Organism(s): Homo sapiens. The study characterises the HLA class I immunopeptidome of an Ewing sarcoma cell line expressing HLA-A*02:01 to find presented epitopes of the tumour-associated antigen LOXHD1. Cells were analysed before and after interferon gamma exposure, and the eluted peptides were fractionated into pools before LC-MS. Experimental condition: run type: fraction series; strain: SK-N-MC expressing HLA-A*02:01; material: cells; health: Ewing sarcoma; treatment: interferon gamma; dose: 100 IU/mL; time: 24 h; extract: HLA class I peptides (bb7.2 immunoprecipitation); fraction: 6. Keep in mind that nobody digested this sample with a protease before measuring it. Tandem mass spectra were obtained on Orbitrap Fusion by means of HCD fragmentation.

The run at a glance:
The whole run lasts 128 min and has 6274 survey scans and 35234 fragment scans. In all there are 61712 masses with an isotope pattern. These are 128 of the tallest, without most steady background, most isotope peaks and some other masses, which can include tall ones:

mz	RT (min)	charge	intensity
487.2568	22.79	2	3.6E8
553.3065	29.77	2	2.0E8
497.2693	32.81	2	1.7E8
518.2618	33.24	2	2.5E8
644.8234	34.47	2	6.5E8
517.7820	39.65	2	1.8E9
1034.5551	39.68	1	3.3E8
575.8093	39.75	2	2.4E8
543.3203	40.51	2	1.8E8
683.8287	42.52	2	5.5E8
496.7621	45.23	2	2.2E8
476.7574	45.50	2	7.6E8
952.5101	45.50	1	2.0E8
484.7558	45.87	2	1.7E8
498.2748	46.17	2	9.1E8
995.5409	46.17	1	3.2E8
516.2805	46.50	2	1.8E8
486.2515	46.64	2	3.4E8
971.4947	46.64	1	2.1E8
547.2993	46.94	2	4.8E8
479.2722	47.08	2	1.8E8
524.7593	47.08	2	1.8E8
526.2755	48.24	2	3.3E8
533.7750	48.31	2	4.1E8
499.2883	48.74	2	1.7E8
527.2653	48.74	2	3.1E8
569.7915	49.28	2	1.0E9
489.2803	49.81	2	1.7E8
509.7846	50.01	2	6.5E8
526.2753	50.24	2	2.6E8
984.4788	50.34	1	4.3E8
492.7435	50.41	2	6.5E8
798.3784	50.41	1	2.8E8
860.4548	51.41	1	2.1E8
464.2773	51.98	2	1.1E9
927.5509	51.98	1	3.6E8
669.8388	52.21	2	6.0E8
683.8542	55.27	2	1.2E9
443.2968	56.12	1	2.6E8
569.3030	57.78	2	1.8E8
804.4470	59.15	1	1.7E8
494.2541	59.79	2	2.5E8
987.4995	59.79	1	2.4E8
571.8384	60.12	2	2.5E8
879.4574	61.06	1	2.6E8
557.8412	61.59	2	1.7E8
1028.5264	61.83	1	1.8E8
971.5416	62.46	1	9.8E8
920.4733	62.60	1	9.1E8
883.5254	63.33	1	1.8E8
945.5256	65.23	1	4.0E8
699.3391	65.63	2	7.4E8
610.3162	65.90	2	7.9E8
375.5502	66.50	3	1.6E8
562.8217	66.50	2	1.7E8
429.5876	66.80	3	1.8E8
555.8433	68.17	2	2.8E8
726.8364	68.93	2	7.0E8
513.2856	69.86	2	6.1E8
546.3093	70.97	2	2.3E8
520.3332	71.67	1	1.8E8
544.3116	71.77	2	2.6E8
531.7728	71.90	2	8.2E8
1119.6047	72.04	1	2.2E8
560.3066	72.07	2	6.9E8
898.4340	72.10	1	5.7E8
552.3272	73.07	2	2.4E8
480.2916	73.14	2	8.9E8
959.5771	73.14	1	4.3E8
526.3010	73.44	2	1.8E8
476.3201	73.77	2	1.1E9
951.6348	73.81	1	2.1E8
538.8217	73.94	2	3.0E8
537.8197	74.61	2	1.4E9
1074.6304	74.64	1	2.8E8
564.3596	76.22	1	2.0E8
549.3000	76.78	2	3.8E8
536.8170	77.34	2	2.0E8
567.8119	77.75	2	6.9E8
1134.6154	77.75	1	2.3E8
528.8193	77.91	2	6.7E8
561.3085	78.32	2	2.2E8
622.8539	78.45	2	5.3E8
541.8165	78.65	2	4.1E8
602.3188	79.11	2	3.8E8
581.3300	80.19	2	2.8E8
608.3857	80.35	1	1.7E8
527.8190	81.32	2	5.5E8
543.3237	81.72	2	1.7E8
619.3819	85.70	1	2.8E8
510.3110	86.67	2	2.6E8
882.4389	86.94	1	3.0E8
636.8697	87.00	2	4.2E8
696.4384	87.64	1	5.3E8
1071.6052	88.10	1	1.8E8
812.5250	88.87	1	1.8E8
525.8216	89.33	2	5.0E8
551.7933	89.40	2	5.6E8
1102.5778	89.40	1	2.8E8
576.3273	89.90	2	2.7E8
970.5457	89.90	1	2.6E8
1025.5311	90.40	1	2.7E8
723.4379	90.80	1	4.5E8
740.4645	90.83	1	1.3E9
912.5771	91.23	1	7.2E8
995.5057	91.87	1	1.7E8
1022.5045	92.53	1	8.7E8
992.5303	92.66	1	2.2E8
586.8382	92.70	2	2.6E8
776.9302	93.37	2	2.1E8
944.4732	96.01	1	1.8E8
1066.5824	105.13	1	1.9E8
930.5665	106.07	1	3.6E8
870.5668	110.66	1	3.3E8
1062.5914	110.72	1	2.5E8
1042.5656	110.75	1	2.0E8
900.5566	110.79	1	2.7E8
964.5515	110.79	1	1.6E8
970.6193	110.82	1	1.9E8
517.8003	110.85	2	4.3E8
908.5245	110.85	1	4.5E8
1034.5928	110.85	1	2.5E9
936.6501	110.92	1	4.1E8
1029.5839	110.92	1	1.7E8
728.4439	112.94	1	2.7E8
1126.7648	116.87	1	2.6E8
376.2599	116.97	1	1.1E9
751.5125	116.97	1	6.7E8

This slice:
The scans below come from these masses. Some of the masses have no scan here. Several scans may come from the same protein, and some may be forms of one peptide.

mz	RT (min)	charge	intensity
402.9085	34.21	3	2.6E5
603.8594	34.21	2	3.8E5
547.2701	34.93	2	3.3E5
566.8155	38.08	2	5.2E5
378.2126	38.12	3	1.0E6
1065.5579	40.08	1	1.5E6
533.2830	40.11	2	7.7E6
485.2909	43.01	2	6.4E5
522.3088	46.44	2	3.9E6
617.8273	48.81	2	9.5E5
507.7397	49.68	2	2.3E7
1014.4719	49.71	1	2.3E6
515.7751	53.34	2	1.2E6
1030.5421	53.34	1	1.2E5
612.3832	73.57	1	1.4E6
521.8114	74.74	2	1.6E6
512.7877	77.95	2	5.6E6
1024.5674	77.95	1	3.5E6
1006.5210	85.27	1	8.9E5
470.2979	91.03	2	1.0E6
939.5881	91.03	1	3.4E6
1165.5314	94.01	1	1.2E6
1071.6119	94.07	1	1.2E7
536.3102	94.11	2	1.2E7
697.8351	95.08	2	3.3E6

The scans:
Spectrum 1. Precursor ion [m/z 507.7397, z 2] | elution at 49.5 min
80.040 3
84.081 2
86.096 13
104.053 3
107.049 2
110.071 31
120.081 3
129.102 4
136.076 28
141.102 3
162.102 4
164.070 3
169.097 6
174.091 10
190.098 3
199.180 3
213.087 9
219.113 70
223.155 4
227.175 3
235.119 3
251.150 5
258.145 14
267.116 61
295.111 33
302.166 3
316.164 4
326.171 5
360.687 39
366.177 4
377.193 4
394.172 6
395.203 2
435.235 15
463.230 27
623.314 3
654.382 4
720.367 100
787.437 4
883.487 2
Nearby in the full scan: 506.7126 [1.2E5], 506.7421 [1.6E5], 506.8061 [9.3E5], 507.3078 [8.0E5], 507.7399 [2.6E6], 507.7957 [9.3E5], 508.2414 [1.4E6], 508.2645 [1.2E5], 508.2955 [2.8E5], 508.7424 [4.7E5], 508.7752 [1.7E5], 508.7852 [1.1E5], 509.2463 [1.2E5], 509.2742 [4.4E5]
Best candidate: YMPDLHPAA
Confidence: confident, 99%
Peak labels: 86.10 = immonium L/I, 104.05 = immonium M, 110.07 = immonium H, 136.08 = immonium Y, 141.10 = int(PA-CO), 169.10 = int(PA), 213.09 = int(PD), 223.16 = int(LH-CO), 235.12 = int(HP), 251.15 = int(LH), 258.15 = y3+, 267.12 = a2+, 295.11 = b2+, 326.17 = int(PDL), 360.69 = y7++, 366.18 = int(DLH), 377.19 = y4-H2O+, 395.20 = y4+, 463.23 = int(PDLH), 623.31 = y6+, 720.37 = y7+

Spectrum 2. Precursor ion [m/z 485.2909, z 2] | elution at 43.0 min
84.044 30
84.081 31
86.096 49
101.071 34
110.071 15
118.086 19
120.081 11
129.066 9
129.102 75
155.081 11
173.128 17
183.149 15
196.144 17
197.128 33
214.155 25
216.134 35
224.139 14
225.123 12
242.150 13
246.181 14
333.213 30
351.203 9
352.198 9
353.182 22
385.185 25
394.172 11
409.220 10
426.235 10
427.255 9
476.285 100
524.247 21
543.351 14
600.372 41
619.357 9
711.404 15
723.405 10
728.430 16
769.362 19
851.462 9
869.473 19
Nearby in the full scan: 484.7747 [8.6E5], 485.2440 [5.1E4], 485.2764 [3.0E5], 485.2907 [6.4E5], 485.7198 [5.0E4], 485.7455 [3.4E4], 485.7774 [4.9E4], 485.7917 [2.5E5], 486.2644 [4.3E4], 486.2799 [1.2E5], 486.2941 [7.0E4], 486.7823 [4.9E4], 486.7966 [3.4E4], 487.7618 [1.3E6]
Best candidate: QLQGPISKV
Confidence: confident, 99%
Peak labels: 84.04 = immonium Q-NH3, 84.08 = immonium K-NH3, 86.10 = immonium L/I, 101.07 = a1+, 118.09 = y1+, 155.08 = int(GP), 214.16 = a2+, 216.13 = int(SK), 224.14 = b2-H2O+, 225.12 = b2-NH3+, 242.15 = b2+, 246.18 = y2+, 333.21 = y3+, 352.20 = b3-H2O+, 353.18 = b3-NH3+, 409.22 = b4-H2O+, 476.29 = precursor-H2O++, 543.35 = y5+, 600.37 = y6+, 619.36 = b6-H2O+, 711.40 = y7-NH3+, 728.43 = y7+

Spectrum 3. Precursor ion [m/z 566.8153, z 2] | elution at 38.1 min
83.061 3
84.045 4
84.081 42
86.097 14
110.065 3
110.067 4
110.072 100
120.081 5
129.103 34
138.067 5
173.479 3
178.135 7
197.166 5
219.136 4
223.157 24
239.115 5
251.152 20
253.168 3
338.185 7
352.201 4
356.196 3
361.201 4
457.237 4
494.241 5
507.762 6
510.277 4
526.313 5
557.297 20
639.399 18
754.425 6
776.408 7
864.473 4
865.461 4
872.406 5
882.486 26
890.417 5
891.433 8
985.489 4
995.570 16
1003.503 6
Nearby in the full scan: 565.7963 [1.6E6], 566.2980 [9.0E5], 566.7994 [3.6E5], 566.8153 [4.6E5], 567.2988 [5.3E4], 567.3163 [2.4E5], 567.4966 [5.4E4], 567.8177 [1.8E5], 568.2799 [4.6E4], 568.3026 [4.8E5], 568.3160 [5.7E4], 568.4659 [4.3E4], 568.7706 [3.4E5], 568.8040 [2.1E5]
Best candidate: HLQDLRHTL
Confidence: confident, 99%
Peak labels: 84.05 = immonium Q-NH3, 86.10 = immonium L/I, 110.07 = immonium H, 223.16 = a2+, 239.12 = int(HT), 251.15 = b2+, 352.20 = y3-H2O+, 361.20 = b3-H2O+, 494.24 = b4+, 526.31 = y4+, 639.40 = y5+, 754.43 = y6+, 864.47 = y7-H2O+, 865.46 = y7-NH3+, 882.49 = y7+, 995.57 = y8+

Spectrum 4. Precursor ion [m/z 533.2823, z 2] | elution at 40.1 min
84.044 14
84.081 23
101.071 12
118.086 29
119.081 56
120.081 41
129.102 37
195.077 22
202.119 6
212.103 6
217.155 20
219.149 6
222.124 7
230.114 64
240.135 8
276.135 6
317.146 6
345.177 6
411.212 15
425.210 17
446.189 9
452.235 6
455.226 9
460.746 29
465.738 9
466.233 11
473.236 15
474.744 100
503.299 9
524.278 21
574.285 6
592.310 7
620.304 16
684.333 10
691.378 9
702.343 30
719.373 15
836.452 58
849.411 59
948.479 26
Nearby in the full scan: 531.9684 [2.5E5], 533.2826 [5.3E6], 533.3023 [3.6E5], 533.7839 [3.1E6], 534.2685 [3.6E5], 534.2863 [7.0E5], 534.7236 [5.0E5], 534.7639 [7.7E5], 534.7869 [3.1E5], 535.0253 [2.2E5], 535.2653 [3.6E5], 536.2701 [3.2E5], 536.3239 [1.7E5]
Best candidate: TQSEKQFVV
Confidence: confident, 99%
Peak labels: 84.04 = immonium E-H2O, 84.08 = immonium K-NH3, 101.07 = immonium Q, 118.09 = y1+, 120.08 = immonium F, 202.12 = a2+, 212.10 = b2-H2O+, 217.16 = y2+, 230.11 = b2+, 276.14 = int(QF), 317.15 = b3+, 345.18 = int(SEK), 425.21 = b7++, 446.19 = b4+, 465.74 = b8-H2O++, 466.23 = b8-NH3++, 473.24 = int(QSEK), 474.74 = b8++, 503.30 = int(KQFV), 524.28 = precursor-H2O++, 574.29 = b5+, 684.33 = b6-H2O+, 702.34 = b6+, 836.45 = y7+, 849.41 = b7+, 948.48 = b8+

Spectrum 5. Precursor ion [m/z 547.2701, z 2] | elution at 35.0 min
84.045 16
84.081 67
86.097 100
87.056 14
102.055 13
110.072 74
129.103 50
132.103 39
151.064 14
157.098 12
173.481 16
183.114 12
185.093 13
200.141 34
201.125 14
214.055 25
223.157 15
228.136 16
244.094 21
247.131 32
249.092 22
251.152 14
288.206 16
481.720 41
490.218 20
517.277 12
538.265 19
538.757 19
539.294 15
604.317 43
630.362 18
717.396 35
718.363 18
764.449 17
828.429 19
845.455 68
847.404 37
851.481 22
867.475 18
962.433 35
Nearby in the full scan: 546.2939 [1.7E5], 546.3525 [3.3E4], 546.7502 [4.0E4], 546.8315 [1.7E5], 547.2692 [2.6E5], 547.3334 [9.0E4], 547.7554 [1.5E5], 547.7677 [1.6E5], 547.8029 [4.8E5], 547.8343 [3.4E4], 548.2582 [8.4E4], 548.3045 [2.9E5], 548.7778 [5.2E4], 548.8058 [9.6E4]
Best candidate: TM[Oxidation]QSLNDRL
Confidence: fairly confident, 95%
Peak labels: 84.05 = immonium Q-NH3, 86.10 = immonium L/I, 87.06 = immonium N, 132.10 = y1+, 183.11 = int(SL-H2O), 185.09 = b2-CH4SO+, 200.14 = int(LN-CO), 201.13 = int(SL), 228.14 = int(LN), 249.09 = b2+, 288.21 = y2+, 481.72 = b8++, 517.28 = y4+, 538.27 = precursor-H2O++, 538.76 = precursor-NH3++, 630.36 = y5+, 717.40 = y6+, 828.43 = y7-NH3+, 845.46 = y7+

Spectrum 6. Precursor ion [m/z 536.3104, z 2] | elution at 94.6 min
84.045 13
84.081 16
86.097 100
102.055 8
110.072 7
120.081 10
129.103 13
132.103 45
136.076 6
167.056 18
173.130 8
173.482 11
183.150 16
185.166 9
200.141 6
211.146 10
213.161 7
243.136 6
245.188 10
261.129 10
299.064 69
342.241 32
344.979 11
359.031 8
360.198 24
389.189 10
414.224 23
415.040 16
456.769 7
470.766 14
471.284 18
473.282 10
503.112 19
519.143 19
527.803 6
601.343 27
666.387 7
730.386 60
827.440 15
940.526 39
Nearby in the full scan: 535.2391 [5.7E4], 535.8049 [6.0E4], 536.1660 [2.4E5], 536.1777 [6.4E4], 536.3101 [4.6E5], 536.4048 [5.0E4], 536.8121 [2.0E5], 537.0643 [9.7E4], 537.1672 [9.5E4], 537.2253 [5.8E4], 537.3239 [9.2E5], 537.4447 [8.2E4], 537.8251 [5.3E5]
Best candidate: VLM[Oxidation]LQEPLL
Confidence: confident, 99%
Peak labels: 84.05 = immonium E-H2O, 86.10 = immonium L/I, 102.06 = immonium E, 132.10 = y1+, 183.15 = int(PL-CO), 185.17 = a2+, 211.15 = int(PL), 213.16 = b2+, 245.19 = y2+, 261.13 = int(LM[Oxidation]), 342.24 = y3+, 360.20 = b3+, 389.19 = int(M[Oxidation]LQ), 471.28 = y4+, 473.28 = b4+, 527.80 = precursor-NH3++, 601.34 = b5+, 666.39 = b6-CH4SO+, 730.39 = b6+, 827.44 = b7+, 940.53 = b8+

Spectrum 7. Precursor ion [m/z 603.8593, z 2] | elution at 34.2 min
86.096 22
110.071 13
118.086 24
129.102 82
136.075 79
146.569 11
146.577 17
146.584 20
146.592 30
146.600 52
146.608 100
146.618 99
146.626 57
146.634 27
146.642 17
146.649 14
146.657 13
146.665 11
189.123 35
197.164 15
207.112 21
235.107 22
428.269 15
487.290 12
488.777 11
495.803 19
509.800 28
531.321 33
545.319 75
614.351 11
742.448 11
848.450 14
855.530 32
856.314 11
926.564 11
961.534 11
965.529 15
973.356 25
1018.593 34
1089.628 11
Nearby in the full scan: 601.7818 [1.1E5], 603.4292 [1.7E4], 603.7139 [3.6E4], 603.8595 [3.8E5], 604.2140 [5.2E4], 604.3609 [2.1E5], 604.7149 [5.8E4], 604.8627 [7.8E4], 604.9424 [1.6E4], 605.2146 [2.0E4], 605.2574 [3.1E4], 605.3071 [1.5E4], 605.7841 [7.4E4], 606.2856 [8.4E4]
Best candidate: KLKKEDIYAV
Confidence: confident, 99%
Peak labels: 86.10 = immonium L/I, 118.09 = y1+, 136.08 = immonium Y, 189.12 = y2+, 428.27 = b7++, 509.80 = b8++, 545.32 = b9++, 742.45 = b6+, 855.53 = b7+, 965.53 = y8+, 1018.59 = b8+, 1089.63 = b9+

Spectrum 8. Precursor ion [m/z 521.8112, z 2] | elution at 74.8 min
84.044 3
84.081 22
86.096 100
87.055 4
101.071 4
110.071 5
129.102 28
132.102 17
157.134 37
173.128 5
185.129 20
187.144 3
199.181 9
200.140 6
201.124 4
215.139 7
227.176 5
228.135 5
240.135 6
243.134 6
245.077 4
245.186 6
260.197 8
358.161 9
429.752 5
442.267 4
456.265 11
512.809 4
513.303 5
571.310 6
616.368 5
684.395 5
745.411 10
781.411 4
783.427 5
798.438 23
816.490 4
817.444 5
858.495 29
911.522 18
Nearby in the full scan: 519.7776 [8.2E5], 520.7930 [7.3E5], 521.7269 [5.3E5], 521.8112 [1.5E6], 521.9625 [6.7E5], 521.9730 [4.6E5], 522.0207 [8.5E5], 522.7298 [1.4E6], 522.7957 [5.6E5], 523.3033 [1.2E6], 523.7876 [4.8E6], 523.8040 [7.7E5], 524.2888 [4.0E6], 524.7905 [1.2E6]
Best candidate: LAIIESGGGIL
Confidence: leaning, 70%
Alternative assignments: AILEDLQKI (doubtful, 20%); AIISPTSQIL (doubtful, 5%)
Different peptides fit this precursor.
Peak labels for the first candidate: 84.04 = immonium E-H2O, 86.10 = immonium L/I, 132.10 = y1+, 157.13 = a2+, 185.13 = b2+, 215.14 = int(IE-CO), 227.18 = y2-H2O+, 228.14 = int(GGI), 243.13 = int(IE), 245.19 = y2+, 512.81 = precursor-H2O++, 513.30 = precursor-NH3++, 684.40 = b7+, 745.41 = y8+, 798.44 = b9+, 858.50 = y9+, 911.52 = b10+

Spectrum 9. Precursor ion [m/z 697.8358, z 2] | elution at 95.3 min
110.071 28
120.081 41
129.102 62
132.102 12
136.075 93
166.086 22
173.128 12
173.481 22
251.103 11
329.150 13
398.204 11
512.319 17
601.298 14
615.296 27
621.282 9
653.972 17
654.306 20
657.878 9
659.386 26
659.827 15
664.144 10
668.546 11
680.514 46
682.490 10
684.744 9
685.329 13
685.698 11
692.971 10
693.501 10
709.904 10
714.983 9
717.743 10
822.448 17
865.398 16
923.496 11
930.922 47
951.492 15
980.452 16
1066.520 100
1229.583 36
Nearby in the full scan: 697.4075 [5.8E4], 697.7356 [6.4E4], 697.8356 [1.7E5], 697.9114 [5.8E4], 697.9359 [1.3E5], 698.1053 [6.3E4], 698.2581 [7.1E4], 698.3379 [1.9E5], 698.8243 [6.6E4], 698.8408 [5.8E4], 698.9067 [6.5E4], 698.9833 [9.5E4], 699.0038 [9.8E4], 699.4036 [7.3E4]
Best candidate: RLIEFYEDYF
Confidence: confident, 99%
Peak labels: 120.08 = immonium F, 136.08 = immonium Y, 166.09 = y1+, 329.15 = y2+, 512.32 = b4+, 615.30 = b9++, 659.39 = b5+, 822.45 = b6+, 923.50 = a7+, 951.49 = b7+, 1066.52 = b8+, 1229.58 = b9+

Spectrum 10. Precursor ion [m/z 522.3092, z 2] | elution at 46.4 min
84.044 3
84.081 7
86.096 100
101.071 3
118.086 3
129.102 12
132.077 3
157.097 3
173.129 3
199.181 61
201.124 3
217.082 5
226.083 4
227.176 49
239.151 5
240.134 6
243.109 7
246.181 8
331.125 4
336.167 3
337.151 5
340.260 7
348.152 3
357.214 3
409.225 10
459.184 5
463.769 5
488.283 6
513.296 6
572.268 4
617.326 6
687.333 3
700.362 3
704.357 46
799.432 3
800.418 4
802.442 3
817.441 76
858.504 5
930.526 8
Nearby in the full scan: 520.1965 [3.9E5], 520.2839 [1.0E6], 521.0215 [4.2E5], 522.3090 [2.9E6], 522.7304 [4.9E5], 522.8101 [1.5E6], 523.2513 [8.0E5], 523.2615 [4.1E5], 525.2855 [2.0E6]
Best candidate: LLISENQKV
Confidence: confident, 99%
Peak labels: 84.04 = immonium E-H2O, 84.08 = immonium K-NH3, 86.10 = immonium L/I, 101.07 = immonium Q, 118.09 = y1+, 173.13 = int(IS-CO), 199.18 = a2+, 201.12 = int(IS), 217.08 = int(SE), 227.18 = b2+, 243.11 = int(NQ), 246.18 = y2+, 331.13 = int(SEN), 340.26 = b3+, 357.21 = y3-NH3+, 409.23 = y7++, 459.18 = int(SENQ), 463.77 = b8++, 488.28 = y4+, 617.33 = y5+, 687.33 = y6-NH3+, 704.36 = y6+, 799.43 = y7-H2O+, 800.42 = y7-NH3+, 817.44 = y7+, 930.53 = y8+

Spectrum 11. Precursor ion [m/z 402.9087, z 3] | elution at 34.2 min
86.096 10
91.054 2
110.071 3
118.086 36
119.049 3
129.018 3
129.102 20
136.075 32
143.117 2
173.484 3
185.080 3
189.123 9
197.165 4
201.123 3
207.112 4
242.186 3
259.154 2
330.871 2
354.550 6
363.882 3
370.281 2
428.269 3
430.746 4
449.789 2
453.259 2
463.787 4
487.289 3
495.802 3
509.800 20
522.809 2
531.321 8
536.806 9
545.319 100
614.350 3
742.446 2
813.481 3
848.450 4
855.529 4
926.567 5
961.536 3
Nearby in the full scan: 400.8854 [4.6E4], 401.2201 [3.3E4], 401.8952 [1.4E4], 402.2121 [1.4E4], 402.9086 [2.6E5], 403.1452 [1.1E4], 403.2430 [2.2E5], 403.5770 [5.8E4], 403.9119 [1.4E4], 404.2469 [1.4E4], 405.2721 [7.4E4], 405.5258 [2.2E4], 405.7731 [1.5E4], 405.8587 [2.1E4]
Same neutral mass as scan 7, at another charge and at about the same time. Shared peaks include that scan's b6+, b7+, b7++, b8++, b9++, y1+ and y2+.
Best candidate: KLKKEDIYAV
Confidence: confident, 99%
Peak labels: 86.10 = immonium L/I, 118.09 = y1+, 136.08 = immonium Y, 189.12 = y2+, 242.19 = b2+, 370.28 = b3+, 428.27 = b7++, 509.80 = b8++, 536.81 = b9-NH3++, 545.32 = b9++, 742.45 = b6+, 855.53 = b7+

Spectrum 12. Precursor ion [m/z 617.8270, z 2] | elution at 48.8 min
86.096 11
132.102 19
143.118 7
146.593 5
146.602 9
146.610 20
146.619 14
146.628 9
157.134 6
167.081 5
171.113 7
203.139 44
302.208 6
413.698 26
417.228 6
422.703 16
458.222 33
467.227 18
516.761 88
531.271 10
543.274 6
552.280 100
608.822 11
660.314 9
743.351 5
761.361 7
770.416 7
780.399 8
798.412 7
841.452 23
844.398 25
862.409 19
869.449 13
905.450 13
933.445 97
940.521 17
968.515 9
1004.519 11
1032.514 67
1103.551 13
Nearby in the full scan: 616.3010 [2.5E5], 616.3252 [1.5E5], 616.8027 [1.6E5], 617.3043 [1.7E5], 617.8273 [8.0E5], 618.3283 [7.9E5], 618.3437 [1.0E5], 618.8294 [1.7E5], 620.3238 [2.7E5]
Best candidate: RLM[Oxidation]NETTAVAL
Confidence: confident, 99%
Peak labels: 86.10 = immonium L/I, 132.10 = y1+, 143.12 = int(AV-CO), 171.11 = int(AV), 203.14 = y2+, 302.21 = y3+, 417.23 = b3+, 422.70 = b7-H2O++, 458.22 = b8-H2O++, 467.23 = b8++, 516.76 = b9++, 531.27 = b4+, 543.27 = b10-H2O++, 552.28 = b10++, 608.82 = precursor-H2O++, 660.31 = b5+, 743.35 = b6-H2O+, 761.36 = b6+, 798.41 = b7-CH4SO+, 844.40 = b7-H2O+, 862.41 = b7+, 869.45 = b8-CH4SO+, 905.45 = a8+, 933.45 = b8+, 968.52 = b9-CH4SO+, 1004.52 = a9+, 1032.51 = b9+, 1103.55 = b10+

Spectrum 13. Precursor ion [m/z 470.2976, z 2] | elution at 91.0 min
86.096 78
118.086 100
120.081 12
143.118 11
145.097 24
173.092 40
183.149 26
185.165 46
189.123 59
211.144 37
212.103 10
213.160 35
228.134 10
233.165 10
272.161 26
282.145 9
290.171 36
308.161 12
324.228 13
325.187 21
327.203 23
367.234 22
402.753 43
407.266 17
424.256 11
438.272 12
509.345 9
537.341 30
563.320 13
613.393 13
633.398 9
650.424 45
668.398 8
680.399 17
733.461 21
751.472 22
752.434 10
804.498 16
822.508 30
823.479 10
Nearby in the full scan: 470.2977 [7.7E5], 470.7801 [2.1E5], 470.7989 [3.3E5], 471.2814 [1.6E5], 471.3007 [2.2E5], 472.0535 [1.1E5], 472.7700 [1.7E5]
Best candidate: VLNPLITAV
Confidence: confident, 99%
Peak labels: 86.10 = immonium L/I, 118.09 = y1+, 145.10 = int(TA-CO), 173.09 = int(TA), 183.15 = int(PL-CO), 185.17 = a2+, 189.12 = y2+, 211.14 = int(PL), 212.10 = int(NP), 213.16 = b2+, 228.13 = int(LN), 272.16 = y3-H2O+, 290.17 = y3+, 324.23 = int(PLI), 325.19 = int(LNP), 327.20 = b3+, 424.26 = b4+, 438.27 = int(LNPL), 509.35 = a5+, 537.34 = b5+, 613.39 = y6+, 633.40 = b6-NH3+, 650.42 = b6+, 733.46 = b7-H2O+, 751.47 = b7+, 804.50 = b8-H2O+, 822.51 = b8+

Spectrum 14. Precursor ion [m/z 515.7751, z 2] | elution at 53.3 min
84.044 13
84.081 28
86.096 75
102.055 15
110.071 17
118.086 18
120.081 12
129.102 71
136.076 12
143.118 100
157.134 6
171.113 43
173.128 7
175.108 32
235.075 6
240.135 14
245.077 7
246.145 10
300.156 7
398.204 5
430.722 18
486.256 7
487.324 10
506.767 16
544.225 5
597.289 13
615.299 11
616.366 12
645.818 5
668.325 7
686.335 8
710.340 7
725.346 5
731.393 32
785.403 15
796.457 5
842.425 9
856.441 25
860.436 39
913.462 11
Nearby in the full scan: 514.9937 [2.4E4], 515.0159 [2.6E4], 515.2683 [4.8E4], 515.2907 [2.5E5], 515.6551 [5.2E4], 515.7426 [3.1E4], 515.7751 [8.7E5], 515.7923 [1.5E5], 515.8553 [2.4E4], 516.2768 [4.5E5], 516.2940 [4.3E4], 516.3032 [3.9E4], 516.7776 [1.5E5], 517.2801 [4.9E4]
Best candidate: GLEDEKIAGV
Confidence: confident, 99%
Peak labels: 84.04 = immonium E-H2O, 84.08 = immonium K-NH3, 86.10 = immonium L/I, 102.06 = immonium E, 118.09 = y1+, 143.12 = a2+, 171.11 = b2+, 175.11 = y2+, 245.08 = int(ED), 246.15 = y3+, 300.16 = b3+, 430.72 = y8++, 486.26 = int(DEKI), 487.32 = y5+, 506.77 = precursor-H2O++, 544.23 = b5+, 616.37 = y6+, 731.39 = y7+, 785.40 = b7+, 842.43 = y8-H2O+, 856.44 = b8+, 860.44 = y8+, 913.46 = b9+

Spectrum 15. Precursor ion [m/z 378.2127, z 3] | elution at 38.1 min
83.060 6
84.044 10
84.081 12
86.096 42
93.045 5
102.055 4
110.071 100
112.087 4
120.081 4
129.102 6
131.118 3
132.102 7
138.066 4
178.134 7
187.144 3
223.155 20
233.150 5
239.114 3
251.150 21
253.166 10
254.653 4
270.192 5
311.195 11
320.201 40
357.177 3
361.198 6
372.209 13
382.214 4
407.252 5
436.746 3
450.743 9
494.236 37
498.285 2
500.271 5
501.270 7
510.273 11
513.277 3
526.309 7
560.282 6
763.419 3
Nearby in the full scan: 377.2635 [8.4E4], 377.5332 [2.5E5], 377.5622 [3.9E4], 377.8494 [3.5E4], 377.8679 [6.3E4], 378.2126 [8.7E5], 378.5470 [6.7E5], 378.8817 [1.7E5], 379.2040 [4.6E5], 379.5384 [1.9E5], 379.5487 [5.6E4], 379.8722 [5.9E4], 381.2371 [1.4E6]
Same neutral mass as scan 3, in a different charge state and at about the same time. The peaks in common include that scan's b2+, b4+ and y4+.
Best candidate: HLQDLRHTL
Confidence: confident, 99%
Peak labels: 84.04 = immonium Q-NH3, 86.10 = immonium L/I, 110.07 = immonium H, 112.09 = immonium R-NH3, 132.10 = y1+, 223.16 = a2+, 233.15 = y2+, 239.11 = int(HT), 251.15 = b2+, 254.65 = y4-H2O++, 270.19 = int(LR), 311.20 = y5-H2O++, 320.20 = y5++, 357.18 = int(LQD), 361.20 = b3-H2O+, 372.21 = precursor-H2O+++, 382.21 = b6++, 407.25 = int(LRH), 450.74 = b7++, 494.24 = b4+, 498.29 = y8++, 501.27 = b8++, 513.28 = int(QDLR), 526.31 = y4+, 763.42 = b6+

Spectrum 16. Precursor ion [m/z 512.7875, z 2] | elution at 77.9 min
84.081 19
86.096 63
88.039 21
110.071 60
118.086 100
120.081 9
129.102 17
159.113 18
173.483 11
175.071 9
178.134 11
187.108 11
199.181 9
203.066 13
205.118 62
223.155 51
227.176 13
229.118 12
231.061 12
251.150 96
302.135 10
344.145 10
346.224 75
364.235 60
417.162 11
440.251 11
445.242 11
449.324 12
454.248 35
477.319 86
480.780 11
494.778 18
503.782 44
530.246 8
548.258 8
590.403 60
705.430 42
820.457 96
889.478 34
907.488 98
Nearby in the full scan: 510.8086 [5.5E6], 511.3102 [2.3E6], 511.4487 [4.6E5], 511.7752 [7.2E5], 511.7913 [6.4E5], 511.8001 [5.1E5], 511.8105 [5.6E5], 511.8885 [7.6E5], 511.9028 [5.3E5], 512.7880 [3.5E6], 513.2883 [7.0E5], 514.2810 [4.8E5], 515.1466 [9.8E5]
Best candidate: HLLILDDSV
Confidence: confident, 99%
Peak labels: 86.10 = immonium L/I, 88.04 = immonium D, 110.07 = immonium H, 118.09 = y1+, 175.07 = int(DS-CO), 187.11 = y2-H2O+, 199.18 = int(LL-CO), 203.07 = int(DS), 205.12 = y2+, 223.16 = a2+, 227.18 = int(LL), 229.12 = int(LD), 231.06 = int(DD), 251.15 = b2+, 302.14 = y3-H2O+, 344.15 = int(LDD), 346.22 = b3-H2O+, 364.24 = b3+, 417.16 = y4-H2O+, 445.24 = b8-H2O++, 449.32 = a4+, 454.25 = b8++, 477.32 = b4+, 503.78 = precursor-H2O++, 530.25 = y5-H2O+, 548.26 = y5+, 590.40 = b5+, 705.43 = b6+, 820.46 = b7+, 889.48 = b8-H2O+, 907.49 = b8+

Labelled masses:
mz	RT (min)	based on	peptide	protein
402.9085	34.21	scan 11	KLKKEDIYAV	HSPA4
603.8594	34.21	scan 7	KLKKEDIYAV	HSPA4
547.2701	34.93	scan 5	TM[Oxidation]QSLNDRL	KRT18 (or a close relative)
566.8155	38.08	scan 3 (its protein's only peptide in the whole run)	HLQDLRHTL	KIAA2013 (rests on one peptide)
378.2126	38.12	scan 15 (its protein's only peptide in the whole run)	HLQDLRHTL	KIAA2013 (rests on one peptide)
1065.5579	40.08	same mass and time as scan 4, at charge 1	TQSEKQFVV	RPN1
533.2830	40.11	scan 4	TQSEKQFVV	RPN1
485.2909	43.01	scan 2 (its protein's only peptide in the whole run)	QLQGPISKV	ACYP1 (rests on one peptide)
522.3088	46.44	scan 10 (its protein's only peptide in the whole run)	LLISENQKV	PHF6 (rests on one peptide)
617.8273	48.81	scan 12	RLM[Oxidation]NETTAVAL	HSPA4 (or a close relative)
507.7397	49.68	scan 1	YMPDLHPAA	CITED2
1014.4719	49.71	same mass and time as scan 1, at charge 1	YMPDLHPAA	CITED2
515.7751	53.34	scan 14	GLEDEKIAGV	ZKSCAN2
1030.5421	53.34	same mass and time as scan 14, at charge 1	GLEDEKIAGV	ZKSCAN2
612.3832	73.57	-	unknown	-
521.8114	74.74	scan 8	LAIIESGGGIL (uncertain)	-
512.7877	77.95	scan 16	HLLILDDSV	RPN1
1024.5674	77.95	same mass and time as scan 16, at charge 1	HLLILDDSV	RPN1
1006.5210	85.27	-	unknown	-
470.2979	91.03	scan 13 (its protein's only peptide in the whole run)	VLNPLITAV	FAM114A2 (rests on one peptide)
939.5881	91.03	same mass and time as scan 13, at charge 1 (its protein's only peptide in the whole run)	VLNPLITAV	FAM114A2 (rests on one peptide)
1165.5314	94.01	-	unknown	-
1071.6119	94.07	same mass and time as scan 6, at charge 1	VLM[Oxidation]LQEPLL	RPN1
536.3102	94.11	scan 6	VLM[Oxidation]LQEPLL	RPN1
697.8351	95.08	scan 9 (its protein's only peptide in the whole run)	RLIEFYEDYF	TRHDE (rests on one peptide)

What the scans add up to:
- Scans 4, 6 and 16: 3 peptides of Dolichyl-diphosphooligosaccharide--protein glycosyltransferase subunit 1 (RPN1, P04843). These scans cover residues 147-155, 304-312 and 433-441 of its 607 residues.
- Scans 7, 11 and 12: 2 peptides of Heat shock 70 kDa protein 4 (HSPA4, P34932). These scans cover residues 169-179 and 329-338 of its 840 residues. 1 of the peptides could also come from a close relative.